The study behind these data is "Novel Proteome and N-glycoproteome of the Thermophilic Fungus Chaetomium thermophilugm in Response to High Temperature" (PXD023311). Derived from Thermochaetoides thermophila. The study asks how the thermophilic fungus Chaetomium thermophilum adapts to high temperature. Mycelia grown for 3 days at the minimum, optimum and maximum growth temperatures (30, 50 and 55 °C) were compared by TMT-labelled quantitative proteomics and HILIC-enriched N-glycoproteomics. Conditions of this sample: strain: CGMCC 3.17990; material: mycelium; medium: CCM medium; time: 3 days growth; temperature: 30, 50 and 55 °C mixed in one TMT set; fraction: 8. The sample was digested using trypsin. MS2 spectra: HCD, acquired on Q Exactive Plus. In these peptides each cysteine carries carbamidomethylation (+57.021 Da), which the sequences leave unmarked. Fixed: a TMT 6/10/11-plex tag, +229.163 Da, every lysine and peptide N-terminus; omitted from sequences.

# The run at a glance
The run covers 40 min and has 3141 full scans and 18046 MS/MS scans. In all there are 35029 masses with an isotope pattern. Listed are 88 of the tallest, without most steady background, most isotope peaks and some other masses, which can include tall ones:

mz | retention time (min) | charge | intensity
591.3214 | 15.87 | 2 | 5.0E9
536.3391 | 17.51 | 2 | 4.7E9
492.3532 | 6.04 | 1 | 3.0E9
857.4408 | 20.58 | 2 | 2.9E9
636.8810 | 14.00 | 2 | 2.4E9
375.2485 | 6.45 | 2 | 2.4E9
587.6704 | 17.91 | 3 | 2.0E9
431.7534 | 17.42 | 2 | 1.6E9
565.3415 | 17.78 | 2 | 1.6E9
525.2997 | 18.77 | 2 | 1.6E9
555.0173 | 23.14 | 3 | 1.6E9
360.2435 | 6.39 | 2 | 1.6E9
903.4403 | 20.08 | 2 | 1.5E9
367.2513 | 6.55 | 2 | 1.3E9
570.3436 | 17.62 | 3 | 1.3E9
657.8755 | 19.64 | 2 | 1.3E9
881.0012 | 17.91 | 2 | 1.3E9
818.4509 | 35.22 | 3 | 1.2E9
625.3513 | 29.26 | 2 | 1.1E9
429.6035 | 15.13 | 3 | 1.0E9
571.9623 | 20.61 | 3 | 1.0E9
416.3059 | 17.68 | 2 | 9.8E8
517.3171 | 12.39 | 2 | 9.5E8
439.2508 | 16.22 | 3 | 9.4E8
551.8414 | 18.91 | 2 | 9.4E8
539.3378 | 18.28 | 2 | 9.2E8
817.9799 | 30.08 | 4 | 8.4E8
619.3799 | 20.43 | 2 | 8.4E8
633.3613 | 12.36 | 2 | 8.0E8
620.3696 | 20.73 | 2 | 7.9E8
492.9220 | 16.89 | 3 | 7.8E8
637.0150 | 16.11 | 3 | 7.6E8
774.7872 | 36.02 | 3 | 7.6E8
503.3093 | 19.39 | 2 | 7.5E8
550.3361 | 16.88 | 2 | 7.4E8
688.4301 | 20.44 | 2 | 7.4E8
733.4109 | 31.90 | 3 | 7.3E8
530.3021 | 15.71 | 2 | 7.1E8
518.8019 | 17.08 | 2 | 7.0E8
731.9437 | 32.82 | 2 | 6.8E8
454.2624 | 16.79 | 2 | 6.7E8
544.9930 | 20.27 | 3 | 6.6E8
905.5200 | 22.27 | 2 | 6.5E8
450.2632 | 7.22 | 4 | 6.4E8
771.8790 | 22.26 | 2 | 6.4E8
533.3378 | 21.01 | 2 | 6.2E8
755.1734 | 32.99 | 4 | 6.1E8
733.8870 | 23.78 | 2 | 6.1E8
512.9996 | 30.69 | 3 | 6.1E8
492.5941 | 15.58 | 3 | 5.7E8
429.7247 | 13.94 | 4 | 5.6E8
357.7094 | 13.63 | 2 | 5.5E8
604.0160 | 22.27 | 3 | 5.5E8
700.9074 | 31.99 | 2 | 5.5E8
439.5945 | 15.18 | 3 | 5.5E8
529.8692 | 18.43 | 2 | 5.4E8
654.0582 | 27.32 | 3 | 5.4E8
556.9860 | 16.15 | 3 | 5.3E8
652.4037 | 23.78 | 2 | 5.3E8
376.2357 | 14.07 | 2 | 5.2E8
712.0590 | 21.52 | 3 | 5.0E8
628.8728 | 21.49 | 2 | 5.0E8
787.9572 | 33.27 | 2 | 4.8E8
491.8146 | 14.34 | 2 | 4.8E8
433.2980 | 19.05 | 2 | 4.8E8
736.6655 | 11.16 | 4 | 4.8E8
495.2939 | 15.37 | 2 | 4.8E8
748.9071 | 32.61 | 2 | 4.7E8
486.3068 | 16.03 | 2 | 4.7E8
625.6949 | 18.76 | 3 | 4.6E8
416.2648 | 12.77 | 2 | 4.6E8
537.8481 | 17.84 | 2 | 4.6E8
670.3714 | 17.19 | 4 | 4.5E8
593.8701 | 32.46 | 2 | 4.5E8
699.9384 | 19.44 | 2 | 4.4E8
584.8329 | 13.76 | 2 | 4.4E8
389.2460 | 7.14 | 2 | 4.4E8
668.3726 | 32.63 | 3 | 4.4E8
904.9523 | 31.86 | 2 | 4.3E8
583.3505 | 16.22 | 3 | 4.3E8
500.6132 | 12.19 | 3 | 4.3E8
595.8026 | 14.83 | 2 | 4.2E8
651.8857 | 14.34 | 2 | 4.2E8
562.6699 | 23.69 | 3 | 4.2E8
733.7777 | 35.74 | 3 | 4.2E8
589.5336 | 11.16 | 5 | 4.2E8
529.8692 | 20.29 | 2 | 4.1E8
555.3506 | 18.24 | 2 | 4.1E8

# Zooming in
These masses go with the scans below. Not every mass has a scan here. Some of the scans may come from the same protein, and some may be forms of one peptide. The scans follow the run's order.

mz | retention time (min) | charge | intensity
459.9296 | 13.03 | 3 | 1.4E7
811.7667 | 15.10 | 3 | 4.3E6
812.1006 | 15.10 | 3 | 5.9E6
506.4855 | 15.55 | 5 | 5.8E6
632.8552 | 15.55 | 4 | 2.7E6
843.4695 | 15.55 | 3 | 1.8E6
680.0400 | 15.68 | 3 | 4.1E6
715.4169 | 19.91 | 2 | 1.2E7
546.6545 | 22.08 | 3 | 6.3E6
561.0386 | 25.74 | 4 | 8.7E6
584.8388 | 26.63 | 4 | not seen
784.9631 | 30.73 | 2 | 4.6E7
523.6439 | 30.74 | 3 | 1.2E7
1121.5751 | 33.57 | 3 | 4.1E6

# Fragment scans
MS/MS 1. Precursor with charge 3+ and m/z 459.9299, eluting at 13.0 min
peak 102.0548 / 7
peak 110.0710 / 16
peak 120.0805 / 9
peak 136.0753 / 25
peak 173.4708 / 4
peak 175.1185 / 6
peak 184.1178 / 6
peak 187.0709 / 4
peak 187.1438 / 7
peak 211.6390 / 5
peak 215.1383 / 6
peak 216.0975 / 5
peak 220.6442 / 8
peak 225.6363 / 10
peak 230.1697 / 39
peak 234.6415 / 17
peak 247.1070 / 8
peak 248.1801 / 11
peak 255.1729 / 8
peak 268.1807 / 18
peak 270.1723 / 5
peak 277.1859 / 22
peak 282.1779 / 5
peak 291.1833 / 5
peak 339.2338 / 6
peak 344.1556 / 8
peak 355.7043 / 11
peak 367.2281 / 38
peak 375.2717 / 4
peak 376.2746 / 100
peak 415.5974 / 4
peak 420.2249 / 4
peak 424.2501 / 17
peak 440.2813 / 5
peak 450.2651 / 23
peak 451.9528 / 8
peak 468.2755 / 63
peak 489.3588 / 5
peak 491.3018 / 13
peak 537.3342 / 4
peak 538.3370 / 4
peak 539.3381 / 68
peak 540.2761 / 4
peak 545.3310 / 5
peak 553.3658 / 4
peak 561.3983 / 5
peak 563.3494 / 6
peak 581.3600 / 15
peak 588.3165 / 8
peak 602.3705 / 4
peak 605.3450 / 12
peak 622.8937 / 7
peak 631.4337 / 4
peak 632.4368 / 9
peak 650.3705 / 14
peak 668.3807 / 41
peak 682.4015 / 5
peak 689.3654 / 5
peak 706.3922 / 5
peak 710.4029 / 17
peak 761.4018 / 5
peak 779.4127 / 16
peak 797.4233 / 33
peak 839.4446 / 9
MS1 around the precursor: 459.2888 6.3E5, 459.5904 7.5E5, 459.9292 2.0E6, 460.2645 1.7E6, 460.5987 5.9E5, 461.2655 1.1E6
Top candidate: HTLEEYK, 99%
Protein: Rho GDP-dissociation inhibitor-like protein (CTHT_0036910, G0S7N0, Chaetomium thermophilum)
Peaks accounted for: 102.0548 immonium E | 110.0710 immonium H | 136.0753 immonium Y | 184.1178 b1++ | 187.1438 int TL-CO | 215.1383 int TL | 225.6363 b2-H2O++ | 230.1697 tag ion | 234.6415 b2++ | 270.1723 y2++ | 282.1779 b3-H2O++ | 291.1833 b3++ | 339.2338 a1 | 355.7043 b4++ | 367.2281 b1 | 376.2746 y1 | 420.2249 b5++ | 440.2813 a2 | 450.2651 b2-H2O | 468.2755 b2 | 539.3381 y2 | 553.3658 a3 | 563.3494 b3-H2O | 581.3600 b3 | 650.3705 y3-H2O | 668.3807 y3 | 710.4029 b4 | 779.4127 y4-H2O | 797.4233 y4 | 839.4446 b5

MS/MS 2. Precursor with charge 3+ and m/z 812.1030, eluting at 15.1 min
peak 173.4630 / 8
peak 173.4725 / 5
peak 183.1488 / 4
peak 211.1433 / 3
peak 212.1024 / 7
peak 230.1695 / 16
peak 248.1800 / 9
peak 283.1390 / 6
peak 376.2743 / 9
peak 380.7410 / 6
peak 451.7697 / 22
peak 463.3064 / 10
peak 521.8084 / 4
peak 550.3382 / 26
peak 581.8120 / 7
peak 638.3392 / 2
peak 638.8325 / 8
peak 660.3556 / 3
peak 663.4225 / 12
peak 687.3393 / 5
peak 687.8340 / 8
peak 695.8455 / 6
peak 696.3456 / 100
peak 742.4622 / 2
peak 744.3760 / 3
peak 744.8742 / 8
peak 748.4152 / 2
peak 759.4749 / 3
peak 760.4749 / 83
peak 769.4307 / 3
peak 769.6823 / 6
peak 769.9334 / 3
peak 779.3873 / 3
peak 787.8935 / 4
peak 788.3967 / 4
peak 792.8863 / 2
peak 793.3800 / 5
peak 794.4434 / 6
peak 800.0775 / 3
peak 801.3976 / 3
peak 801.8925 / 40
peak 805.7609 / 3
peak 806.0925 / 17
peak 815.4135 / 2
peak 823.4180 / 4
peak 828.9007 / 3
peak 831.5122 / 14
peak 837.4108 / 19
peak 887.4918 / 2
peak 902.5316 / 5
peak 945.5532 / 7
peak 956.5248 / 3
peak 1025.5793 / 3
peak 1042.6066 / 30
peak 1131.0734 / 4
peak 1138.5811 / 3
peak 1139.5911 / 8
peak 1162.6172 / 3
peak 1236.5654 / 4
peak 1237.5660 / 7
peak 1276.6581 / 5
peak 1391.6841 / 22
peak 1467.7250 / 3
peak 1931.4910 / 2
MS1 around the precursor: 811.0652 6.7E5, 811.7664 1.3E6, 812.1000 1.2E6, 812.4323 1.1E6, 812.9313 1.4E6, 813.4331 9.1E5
Top candidate: AKEDMENDPNAPLSSK isolated at M+1, 99%
Protein: Uncharacterized protein (CTHT_0052510, G0SDP5, Chaetomium thermophilum)
Peaks accounted for: 183.1488 int PL-CO | 211.1433 int PL | 212.1024 int PN | 230.1695 tag ion | 283.1390 int PNA | 376.2743 y1 | 380.7410 y5++ | 451.7697 b4++ | 463.3064 y2 | 521.8084 y8++ | 550.3382 y3 | 581.8120 b6++ | 638.8325 b7++ | 663.4225 y4 | 687.3393 b8-H2O++ | 687.8340 b8-NH3++ | 696.3456 b8++ | 742.4622 y5-H2O | 744.8742 b9++ | 760.4749 y5 | 792.8863 b10-H2O++ | 793.3800 b10-NH3++ | 801.8925 b10++ | 805.7609 parent-H2O+++ | 806.0925 parent-NH3+++ | 828.9007 b11-NH3++ | 831.5122 y6 | 837.4108 b11++ | 902.5316 b4 | 945.5532 y7 | 1025.5793 y8-NH3 | 1042.6066 y8 | 1162.6172 b6 | 1276.6581 b7 | 1391.6841 b8

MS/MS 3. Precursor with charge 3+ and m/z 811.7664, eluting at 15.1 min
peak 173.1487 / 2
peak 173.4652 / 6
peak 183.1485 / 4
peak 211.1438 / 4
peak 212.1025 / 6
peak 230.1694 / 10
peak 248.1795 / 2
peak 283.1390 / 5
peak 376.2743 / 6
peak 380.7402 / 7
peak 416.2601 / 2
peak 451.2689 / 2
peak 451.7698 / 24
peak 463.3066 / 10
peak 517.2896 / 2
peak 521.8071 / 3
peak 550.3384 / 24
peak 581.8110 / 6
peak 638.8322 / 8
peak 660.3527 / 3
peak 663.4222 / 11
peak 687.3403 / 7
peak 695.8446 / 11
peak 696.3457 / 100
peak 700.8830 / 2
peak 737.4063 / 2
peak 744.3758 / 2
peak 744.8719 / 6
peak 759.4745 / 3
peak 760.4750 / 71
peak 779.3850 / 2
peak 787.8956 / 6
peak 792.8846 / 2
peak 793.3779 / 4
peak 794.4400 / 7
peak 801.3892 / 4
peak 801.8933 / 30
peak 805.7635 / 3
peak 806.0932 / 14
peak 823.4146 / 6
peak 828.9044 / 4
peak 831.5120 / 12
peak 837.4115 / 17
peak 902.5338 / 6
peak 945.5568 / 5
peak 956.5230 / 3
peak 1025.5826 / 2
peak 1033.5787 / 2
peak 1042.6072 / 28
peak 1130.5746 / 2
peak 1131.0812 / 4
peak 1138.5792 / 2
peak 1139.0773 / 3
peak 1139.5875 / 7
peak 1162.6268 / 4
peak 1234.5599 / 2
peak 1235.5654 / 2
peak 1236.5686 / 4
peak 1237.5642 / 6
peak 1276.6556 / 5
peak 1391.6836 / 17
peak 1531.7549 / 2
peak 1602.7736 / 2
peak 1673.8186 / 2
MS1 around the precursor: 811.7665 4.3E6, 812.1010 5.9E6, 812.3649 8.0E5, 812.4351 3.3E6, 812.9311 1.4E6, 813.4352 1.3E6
Top candidate: AKEDMENDPNAPLSSK, 99%
Protein: Uncharacterized protein (CTHT_0052510, G0SDP5, Chaetomium thermophilum)
Peaks accounted for: 183.1485 int PL-CO | 211.1438 int PL | 212.1025 int PN | 230.1694 tag ion | 283.1390 int PNA | 376.2743 y1 | 380.7402 y5++ | 416.2601 y6++ | 451.7698 b4++ | 463.3066 y2 | 517.2896 b5++ | 521.8071 y8++ | 550.3384 y3 | 581.8110 b6++ | 638.8322 b7++ | 663.4222 y4 | 687.3403 b8-H2O++ | 696.3457 b8++ | 744.8719 b9++ | 760.4750 y5 | 792.8846 b10-H2O++ | 793.3779 b10-NH3++ | 801.8933 b10++ | 805.7635 parent-H2O+++ | 806.0932 parent-NH3+++ | 828.9044 b11-NH3++ | 831.5120 y6 | 837.4115 b11++ | 902.5338 b4 | 945.5568 y7 | 1025.5826 y8-NH3 | 1033.5787 b5 | 1042.6072 y8 | 1276.6556 b7 | 1391.6836 b8 | 1531.7549 y12 | 1602.7736 b10 | 1673.8186 b11

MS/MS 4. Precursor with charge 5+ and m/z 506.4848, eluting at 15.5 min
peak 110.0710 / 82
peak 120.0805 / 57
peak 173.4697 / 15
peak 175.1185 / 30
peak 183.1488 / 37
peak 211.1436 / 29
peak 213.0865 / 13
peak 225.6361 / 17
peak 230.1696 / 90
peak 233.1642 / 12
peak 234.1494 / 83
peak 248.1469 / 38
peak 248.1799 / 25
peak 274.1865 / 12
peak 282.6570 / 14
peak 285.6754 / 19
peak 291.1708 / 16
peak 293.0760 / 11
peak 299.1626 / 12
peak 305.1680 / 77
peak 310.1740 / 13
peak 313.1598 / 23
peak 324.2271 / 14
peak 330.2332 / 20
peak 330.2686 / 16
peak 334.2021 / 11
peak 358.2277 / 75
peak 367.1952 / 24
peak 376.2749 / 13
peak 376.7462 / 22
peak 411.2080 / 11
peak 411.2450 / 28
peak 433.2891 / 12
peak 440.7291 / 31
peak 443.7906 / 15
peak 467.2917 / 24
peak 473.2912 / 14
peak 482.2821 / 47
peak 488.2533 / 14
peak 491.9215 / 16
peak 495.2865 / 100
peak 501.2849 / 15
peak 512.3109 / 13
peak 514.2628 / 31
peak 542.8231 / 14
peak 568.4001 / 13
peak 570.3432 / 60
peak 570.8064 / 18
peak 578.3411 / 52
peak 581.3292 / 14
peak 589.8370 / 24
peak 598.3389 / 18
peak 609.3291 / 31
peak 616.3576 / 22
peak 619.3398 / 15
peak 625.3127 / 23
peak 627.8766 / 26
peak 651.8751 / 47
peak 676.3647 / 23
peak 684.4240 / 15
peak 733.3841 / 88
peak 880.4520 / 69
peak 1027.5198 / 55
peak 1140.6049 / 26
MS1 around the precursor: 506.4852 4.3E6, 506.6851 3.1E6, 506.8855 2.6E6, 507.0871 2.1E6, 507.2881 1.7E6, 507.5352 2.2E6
Top candidate: QHNPDKPILFFGGHAHVR, 99%
Protein: Ser/thr protein phosphatase family-like protein (CTHT_0008110, G0RZY9, Chaetomium thermophilum)
Peaks accounted for: 110.0710 immonium H | 120.0805 immonium F | 175.1185 y1 | 183.1488 int PI-CO | 211.1436 int PI | 213.0865 int PD | 230.1696 tag ion | 248.1469 b2++ | 274.1865 y2 | 305.1680 b3++ | 310.1740 y5++ | 324.2271 int PIL | 330.2332 a1 | 358.2277 b1 | 367.1952 y7++ | 411.2080 b5++ | 411.2450 y3 | 440.7291 y8++ | 467.2917 a2 | 473.2912 int DK | 482.2821 y4 | 495.2865 b2 | 514.2628 y9++ | 568.4001 int KPI | 570.3432 int PDK | 570.8064 y10++ | 581.3292 a3 | 589.8370 b6++ | 609.3291 b3 | 619.3398 y5 | 676.3647 y6 | 733.3841 y7 | 880.4520 y8 | 1027.5198 y9 | 1140.6049 y10

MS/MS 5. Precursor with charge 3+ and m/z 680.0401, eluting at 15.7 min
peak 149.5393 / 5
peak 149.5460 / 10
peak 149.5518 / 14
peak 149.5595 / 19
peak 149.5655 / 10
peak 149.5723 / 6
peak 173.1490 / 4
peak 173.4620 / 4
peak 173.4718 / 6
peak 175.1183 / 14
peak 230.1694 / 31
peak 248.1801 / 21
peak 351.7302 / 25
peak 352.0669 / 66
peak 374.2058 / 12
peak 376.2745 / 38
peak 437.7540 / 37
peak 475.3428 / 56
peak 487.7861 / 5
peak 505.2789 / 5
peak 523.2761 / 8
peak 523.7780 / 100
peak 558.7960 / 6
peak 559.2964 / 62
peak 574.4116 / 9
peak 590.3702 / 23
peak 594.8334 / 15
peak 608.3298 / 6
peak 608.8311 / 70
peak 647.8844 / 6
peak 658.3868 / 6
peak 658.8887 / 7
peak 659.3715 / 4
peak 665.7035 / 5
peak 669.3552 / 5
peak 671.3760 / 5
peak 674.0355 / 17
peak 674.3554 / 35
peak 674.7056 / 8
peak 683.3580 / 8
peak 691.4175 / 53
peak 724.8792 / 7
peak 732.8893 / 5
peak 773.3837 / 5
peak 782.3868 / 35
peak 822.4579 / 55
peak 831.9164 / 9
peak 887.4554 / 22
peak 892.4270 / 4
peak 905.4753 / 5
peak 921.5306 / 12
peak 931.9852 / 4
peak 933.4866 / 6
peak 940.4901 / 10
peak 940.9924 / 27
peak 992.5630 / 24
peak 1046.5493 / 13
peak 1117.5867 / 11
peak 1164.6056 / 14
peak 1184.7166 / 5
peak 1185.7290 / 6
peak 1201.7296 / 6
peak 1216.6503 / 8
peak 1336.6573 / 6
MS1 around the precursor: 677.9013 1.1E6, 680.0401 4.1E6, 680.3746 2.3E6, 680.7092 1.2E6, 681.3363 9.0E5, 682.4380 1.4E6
Top candidate: KDGDGDAVMTDVK, 99%
Protein: SRP9 domain-containing protein (CTHT_0071070, G0SFJ6, Chaetomium thermophilum)
Peaks accounted for: 230.1694 tag ion | 351.7302 b2++ | 376.2745 y1 | 437.7540 b4++ | 475.3428 y2 | 523.7780 b6++ | 559.2964 b7++ | 590.3702 y3 | 608.8311 b8++ | 674.0355 parent-H2O+++ | 674.3554 b9++ | 691.4175 y4 | 724.8792 b10++ | 773.3837 b11-H2O++ | 782.3868 b11++ | 822.4579 y5 | 831.9164 b12++ | 921.5306 y6 | 992.5630 y7 | 1046.5493 b6 | 1117.5867 b7 | 1164.6056 y9 | 1216.6503 b8 | 1336.6573 y11

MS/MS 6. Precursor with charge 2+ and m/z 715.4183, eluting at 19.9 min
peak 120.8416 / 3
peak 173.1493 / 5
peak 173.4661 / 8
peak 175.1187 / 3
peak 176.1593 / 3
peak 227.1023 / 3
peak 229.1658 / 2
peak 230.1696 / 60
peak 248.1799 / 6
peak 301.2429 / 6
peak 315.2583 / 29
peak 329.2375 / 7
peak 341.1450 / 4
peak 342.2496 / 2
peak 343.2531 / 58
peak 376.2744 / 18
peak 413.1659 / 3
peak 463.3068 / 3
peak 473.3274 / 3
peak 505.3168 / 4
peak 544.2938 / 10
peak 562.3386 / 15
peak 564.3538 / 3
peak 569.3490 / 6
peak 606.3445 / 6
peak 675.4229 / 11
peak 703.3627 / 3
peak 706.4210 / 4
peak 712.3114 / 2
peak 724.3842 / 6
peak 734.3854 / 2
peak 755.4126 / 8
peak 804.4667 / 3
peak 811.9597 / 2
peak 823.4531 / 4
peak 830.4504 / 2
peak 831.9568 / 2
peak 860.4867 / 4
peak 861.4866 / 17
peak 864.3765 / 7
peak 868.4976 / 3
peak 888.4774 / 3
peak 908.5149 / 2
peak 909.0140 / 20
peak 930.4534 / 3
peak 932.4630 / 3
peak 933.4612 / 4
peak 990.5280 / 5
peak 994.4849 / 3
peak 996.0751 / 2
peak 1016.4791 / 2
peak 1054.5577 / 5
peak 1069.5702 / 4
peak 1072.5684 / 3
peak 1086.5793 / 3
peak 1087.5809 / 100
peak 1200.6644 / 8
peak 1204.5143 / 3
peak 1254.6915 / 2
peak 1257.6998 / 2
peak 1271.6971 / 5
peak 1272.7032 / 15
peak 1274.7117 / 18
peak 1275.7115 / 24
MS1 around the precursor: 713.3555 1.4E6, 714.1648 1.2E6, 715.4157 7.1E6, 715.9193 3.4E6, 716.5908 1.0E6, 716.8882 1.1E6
Top candidate: LPEGELGQ[+0.9840]K, 99%
Protein: Eukaryotic translation initiation factor 5A (CTHT_0029800, G0S8G5, Chaetomium thermophilum)
Peaks accounted for: 227.1023 int PE | 230.1696 tag ion | 315.2583 a1 | 343.2531 b1 | 376.2744 y1 | 413.1659 int PEGE | 505.3168 y2 | 544.2938 y8++ | 562.3386 y3 | 569.3490 b3 | 675.4229 y4 | 755.4126 b5 | 804.4667 y5 | 861.4866 y6 | 868.4976 b6 | 990.5280 y7 | 1054.5577 b8 | 1069.5702 y8-H2O | 1087.5809 y8

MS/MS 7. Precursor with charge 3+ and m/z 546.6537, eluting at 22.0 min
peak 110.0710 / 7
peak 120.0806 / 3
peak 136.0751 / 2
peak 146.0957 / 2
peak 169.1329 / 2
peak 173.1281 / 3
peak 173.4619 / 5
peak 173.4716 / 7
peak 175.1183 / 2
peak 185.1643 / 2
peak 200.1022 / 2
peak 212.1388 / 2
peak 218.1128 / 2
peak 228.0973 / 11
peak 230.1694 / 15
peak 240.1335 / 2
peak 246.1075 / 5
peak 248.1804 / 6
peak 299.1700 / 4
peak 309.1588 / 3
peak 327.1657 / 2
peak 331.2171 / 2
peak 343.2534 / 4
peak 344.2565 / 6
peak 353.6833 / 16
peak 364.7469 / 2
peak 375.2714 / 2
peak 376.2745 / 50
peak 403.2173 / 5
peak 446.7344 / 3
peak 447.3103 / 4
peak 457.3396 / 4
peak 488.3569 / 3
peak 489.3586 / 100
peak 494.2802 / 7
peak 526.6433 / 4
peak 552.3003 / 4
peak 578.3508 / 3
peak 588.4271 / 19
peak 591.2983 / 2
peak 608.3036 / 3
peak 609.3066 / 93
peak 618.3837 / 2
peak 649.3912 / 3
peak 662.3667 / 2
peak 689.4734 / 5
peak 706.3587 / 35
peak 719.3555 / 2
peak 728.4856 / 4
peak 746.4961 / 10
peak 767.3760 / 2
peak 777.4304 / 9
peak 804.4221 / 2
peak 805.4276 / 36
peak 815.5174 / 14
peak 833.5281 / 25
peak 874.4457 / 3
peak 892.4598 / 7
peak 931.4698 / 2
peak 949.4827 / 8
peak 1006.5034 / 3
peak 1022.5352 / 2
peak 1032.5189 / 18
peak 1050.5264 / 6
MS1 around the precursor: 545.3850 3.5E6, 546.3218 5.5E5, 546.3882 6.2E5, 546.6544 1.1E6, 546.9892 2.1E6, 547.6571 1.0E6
Top candidate: TYDPVSGTVLK, 99%
Protein: SRP9 domain-containing protein (CTHT_0071070, G0SFJ6, Chaetomium thermophilum)
Peaks accounted for: 136.0751 immonium Y | 228.0973 int SGT-H2O | 230.1694 tag ion | 246.1075 int SGT | 331.2171 b1 | 364.7469 y5-H2O++ | 376.2745 y1 | 489.3586 y2 | 494.2802 b2 | 588.4271 y3 | 591.2983 b3-H2O | 609.3066 b3 | 689.4734 y4 | 706.3587 b4 | 728.4856 y5-H2O | 746.4961 y5 | 777.4304 a5 | 805.4276 b5 | 815.5174 y6-H2O | 833.5281 y6 | 874.4457 b6-H2O | 892.4598 b6 | 931.4698 b7-H2O | 949.4827 b7 | 1022.5352 a8 | 1032.5189 b8-H2O | 1050.5264 b8

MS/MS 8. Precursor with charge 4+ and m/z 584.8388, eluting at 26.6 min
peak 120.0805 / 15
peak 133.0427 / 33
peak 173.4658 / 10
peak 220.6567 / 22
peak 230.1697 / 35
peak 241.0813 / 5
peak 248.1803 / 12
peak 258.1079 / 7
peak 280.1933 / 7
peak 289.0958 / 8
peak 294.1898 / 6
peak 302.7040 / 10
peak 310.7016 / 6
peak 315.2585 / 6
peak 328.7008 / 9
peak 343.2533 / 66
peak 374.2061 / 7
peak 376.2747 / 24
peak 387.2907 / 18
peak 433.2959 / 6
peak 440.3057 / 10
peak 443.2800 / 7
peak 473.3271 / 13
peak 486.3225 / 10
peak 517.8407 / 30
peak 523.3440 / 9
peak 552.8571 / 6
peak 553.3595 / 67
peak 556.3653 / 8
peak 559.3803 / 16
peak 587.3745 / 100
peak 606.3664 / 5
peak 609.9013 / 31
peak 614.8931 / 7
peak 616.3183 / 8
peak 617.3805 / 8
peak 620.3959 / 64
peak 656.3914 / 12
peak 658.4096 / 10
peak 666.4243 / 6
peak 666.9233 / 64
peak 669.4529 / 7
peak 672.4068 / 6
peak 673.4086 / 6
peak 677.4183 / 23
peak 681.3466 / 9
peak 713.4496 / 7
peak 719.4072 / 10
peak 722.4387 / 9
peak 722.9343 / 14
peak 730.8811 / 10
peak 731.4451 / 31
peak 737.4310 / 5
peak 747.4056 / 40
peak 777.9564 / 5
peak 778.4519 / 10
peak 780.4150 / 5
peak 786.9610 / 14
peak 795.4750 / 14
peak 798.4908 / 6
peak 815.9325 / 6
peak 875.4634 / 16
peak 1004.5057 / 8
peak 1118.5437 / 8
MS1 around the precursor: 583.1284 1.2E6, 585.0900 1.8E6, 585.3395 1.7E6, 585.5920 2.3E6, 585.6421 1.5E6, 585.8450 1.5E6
Top candidate: no reliable match

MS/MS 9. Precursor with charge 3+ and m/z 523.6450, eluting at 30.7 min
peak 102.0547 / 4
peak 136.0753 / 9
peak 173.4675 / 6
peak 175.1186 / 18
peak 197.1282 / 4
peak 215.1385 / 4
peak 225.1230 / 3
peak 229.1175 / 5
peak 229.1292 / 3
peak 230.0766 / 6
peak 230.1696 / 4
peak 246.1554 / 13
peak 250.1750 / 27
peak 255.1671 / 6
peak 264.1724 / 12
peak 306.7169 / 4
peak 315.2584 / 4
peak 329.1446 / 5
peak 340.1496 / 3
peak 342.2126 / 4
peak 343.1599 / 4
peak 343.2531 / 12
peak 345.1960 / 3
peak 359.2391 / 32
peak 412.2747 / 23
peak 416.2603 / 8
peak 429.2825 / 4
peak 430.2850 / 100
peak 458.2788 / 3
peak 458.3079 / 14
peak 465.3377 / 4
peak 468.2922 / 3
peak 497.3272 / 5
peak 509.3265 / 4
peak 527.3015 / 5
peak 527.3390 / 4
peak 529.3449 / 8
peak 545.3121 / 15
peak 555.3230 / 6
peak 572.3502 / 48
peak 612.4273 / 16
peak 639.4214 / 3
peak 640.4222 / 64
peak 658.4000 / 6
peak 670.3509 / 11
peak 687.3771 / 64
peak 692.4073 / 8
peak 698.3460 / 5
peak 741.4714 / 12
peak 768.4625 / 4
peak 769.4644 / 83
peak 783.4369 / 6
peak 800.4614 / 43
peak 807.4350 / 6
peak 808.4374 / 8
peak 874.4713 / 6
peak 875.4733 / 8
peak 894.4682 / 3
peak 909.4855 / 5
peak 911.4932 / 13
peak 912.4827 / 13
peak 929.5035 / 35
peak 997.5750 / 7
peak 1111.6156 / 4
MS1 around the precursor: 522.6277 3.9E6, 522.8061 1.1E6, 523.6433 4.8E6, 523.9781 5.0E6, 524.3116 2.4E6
Top candidate: ISPIELDNVLAR, 99%
Protein: Coenzyme A synthetase-like protein (CTHT_0063670, G0SEG5, Chaetomium thermophilum)
Peaks accounted for: 102.0547 immonium E | 175.1186 y1 | 229.1175 int LD | 229.1292 y2-NH3 | 230.0766 int DN | 230.1696 tag ion | 246.1554 y2 | 315.2584 a1 | 329.1446 int DNV | 342.2126 y3-NH3 | 343.1599 int LDN | 343.2531 b1 | 359.2391 y3 | 412.2747 b2-H2O | 430.2850 b2 | 458.3079 y4 | 509.3265 b3-H2O | 527.3390 b3 | 555.3230 y5-NH3 | 572.3502 y5 | 612.4273 a4 | 640.4222 b4 | 670.3509 y6-NH3 | 687.3771 y6 | 741.4714 a5 | 769.4644 b5 | 783.4369 y7-NH3 | 800.4614 y7 | 911.4932 y8-H2O | 912.4827 y8-NH3 | 929.5035 y8 | 997.5750 b7 | 1111.6156 b8
Probable second peptide in the scan: DISLTDYIQIR (3+), giving 416.2603 y3 | 458.2788 b2 | 529.3449 y4 | 545.3121 b3 | 658.4000 b4 | 692.4073 y5 | 807.4350 y6 | 874.4713 b6

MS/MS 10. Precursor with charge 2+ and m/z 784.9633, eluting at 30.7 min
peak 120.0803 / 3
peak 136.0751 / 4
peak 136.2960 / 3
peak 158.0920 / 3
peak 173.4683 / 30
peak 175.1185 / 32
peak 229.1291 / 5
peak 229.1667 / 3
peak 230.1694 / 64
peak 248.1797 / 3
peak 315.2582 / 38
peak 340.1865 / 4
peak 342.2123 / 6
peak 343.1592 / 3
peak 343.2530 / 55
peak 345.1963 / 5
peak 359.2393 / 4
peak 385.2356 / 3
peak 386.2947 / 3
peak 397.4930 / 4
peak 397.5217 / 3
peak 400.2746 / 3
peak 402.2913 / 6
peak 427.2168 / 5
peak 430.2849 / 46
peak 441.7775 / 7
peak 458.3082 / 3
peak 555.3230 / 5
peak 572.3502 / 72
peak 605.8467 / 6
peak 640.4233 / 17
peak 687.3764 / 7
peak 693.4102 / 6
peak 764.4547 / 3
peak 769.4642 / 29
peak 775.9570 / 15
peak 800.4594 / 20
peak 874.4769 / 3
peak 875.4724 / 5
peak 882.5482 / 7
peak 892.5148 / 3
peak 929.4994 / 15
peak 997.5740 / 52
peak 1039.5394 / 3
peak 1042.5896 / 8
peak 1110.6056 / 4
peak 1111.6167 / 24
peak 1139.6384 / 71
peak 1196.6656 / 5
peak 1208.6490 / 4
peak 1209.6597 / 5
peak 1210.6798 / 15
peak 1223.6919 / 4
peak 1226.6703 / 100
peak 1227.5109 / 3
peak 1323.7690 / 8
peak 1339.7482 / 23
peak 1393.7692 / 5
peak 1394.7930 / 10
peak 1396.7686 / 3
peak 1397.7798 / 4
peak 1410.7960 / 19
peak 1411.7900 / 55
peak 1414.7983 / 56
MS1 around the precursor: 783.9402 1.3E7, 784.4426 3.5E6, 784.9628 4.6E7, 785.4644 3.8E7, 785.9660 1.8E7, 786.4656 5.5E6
The same neutral mass as scan 9, at another charge and at about the same time. Recurring here: that scan's b8, y1, y3, y4, y5, y6, y7 and y8.
Top candidate: ISPIELDNVLAR, 99%
Protein: Coenzyme A synthetase-like protein (CTHT_0063670, G0SEG5, Chaetomium thermophilum)
Peaks accounted for: 158.0920 y1-NH3 | 175.1185 y1 | 229.1291 y2-NH3 | 230.1694 tag ion | 315.2582 a1 | 340.1865 int PIE | 342.2123 y3-NH3 | 343.1592 int LDN | 343.2530 b1 | 359.2393 y3 | 402.2913 a2 | 427.2168 int SPIE | 430.2849 b2 | 458.3082 y4 | 555.3230 y5-NH3 | 572.3502 y5 | 640.4233 b4 | 687.3764 y6 | 769.4642 b5 | 775.9570 parent-H2O++ | 800.4594 y7 | 882.5482 b6 | 929.4994 y8 | 997.5740 b7 | 1042.5896 y9 | 1111.6167 b8 | 1139.6384 y10 | 1208.6490 y11-H2O | 1209.6597 y11-H2O isotope | 1210.6798 b9 | 1226.6703 y11 | 1323.7690 b10 | 1394.7930 b11

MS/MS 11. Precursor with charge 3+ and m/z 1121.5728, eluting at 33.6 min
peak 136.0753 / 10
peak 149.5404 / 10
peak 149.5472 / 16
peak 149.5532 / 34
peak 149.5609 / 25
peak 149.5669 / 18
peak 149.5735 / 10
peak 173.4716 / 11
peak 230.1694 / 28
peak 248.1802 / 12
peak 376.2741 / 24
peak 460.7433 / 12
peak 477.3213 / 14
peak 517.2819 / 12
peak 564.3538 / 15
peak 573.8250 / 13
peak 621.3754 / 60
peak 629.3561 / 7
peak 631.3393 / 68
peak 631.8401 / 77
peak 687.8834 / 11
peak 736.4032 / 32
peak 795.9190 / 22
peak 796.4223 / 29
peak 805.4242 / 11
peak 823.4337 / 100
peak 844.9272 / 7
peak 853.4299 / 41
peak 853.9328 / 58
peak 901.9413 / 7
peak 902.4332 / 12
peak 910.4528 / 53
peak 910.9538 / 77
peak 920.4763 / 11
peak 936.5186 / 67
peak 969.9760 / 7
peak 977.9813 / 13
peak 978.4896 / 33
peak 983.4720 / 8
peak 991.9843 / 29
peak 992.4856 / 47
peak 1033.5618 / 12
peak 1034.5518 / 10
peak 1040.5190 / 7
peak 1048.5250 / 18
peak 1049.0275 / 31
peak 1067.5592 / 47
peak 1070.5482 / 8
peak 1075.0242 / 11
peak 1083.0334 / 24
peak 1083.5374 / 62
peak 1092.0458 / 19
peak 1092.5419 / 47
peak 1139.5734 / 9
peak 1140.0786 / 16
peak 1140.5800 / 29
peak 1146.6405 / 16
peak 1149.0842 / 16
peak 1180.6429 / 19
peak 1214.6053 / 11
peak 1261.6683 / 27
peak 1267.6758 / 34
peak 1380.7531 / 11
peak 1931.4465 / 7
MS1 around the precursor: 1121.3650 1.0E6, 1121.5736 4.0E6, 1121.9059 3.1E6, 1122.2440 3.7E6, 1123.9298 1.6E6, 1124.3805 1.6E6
Top candidate: RNEYQLIDITDDNYLSLMLSDGSTK, 99%
Protein: Eukaryotic translation initiation factor 5A (CTHT_0029800, G0S8G5, Chaetomium thermophilum)
Peaks accounted for: 136.0753 immonium Y | 230.1694 tag ion | 376.2741 y1 | 460.7433 b5++ | 477.3213 y2 | 517.2819 b6++ | 564.3538 y3 | 573.8250 b7++ | 621.3754 y4 | 629.3561 b3 | 631.3393 b8++ | 631.8401 b8++ isotope | 687.8834 b9++ | 736.4032 y5 | 795.9190 b11++ | 796.4223 b11++ isotope | 805.4242 y6-H2O | 823.4337 y6 | 853.4299 b12++ | 853.9328 b12++ isotope | 901.9413 b13-NH3++ | 910.4528 b13++ | 910.9538 b13++ isotope | 920.4763 b5 | 936.5186 y7 | 983.4720 b14-NH3++ | 991.9843 b14++ | 992.4856 b14++ isotope | 1033.5618 b6 | 1048.5250 b15++ | 1049.0275 b15++ isotope | 1067.5592 y8 | 1083.0334 b16-H2O++ | 1083.5374 b16-NH3++ | 1092.0458 b16++ | 1092.5419 b16++ isotope | 1139.5734 b17-H2O++ | 1140.0786 b17-NH3++ | 1140.5800 b17-NH3++ isotope | 1146.6405 b7 | 1180.6429 y9 | 1261.6683 b8 | 1267.6758 y10 | 1380.7531 y11

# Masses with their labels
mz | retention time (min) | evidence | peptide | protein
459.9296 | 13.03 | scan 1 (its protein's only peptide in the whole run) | HTLEEYK | Rho GDP-dissociation inhibitor-like protein (G0S7N0) (rests on one peptide)
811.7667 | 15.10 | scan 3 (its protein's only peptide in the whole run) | AKEDMENDPNAPLSSK | Uncharacterized protein (G0SDP5) (rests on one peptide)
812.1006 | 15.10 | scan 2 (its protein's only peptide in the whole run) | AKEDMENDPNAPLSSK isolated at M+1 | Uncharacterized protein (G0SDP5) (rests on one peptide)
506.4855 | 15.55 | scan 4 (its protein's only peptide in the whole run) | QHNPDKPILFFGGHAHVR | Ser/thr protein phosphatase family-like protein (G0RZY9) (rests on one peptide)
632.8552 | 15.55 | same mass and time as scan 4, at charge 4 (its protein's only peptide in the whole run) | QHNPDKPILFFGGHAHVR | Ser/thr protein phosphatase family-like protein (G0RZY9) (rests on one peptide)
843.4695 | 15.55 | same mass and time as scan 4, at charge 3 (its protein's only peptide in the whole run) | QHNPDKPILFFGGHAHVR | Ser/thr protein phosphatase family-like protein (G0RZY9) (rests on one peptide)
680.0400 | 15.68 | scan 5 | KDGDGDAVMTDVK | SRP9 domain-containing protein (G0SFJ6)
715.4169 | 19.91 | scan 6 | LPEGELGQ[+0.9840]K | Eukaryotic translation initiation factor 5A (G0S8G5)
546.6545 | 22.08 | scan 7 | TYDPVSGTVLK | SRP9 domain-containing protein (G0SFJ6)
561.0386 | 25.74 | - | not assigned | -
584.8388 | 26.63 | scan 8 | not assigned | -
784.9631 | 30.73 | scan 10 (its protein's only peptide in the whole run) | ISPIELDNVLAR | Coenzyme A synthetase-like protein (G0SEG5) (rests on one peptide)
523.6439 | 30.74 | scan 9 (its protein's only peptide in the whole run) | ISPIELDNVLAR | Coenzyme A synthetase-like protein (G0SEG5) (rests on one peptide)
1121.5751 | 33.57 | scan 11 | RNEYQLIDITDDNYLSLMLSDGSTK | Eukaryotic translation initiation factor 5A (G0S8G5)

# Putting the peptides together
- Scans 5 and 7: 2 peptides of SRP9 domain-containing protein (CTHT_0071070, G0SFJ6, Chaetomium thermophilum). These scans cover residues 85-95 and 151-163 of its 204 residues.
- Scans 6 and 11: 2 peptides of Eukaryotic translation initiation factor 5A (CTHT_0029800, G0S8G5, Chaetomium thermophilum). These scans cover residues 90-114 and 119-127 of its 160 residues.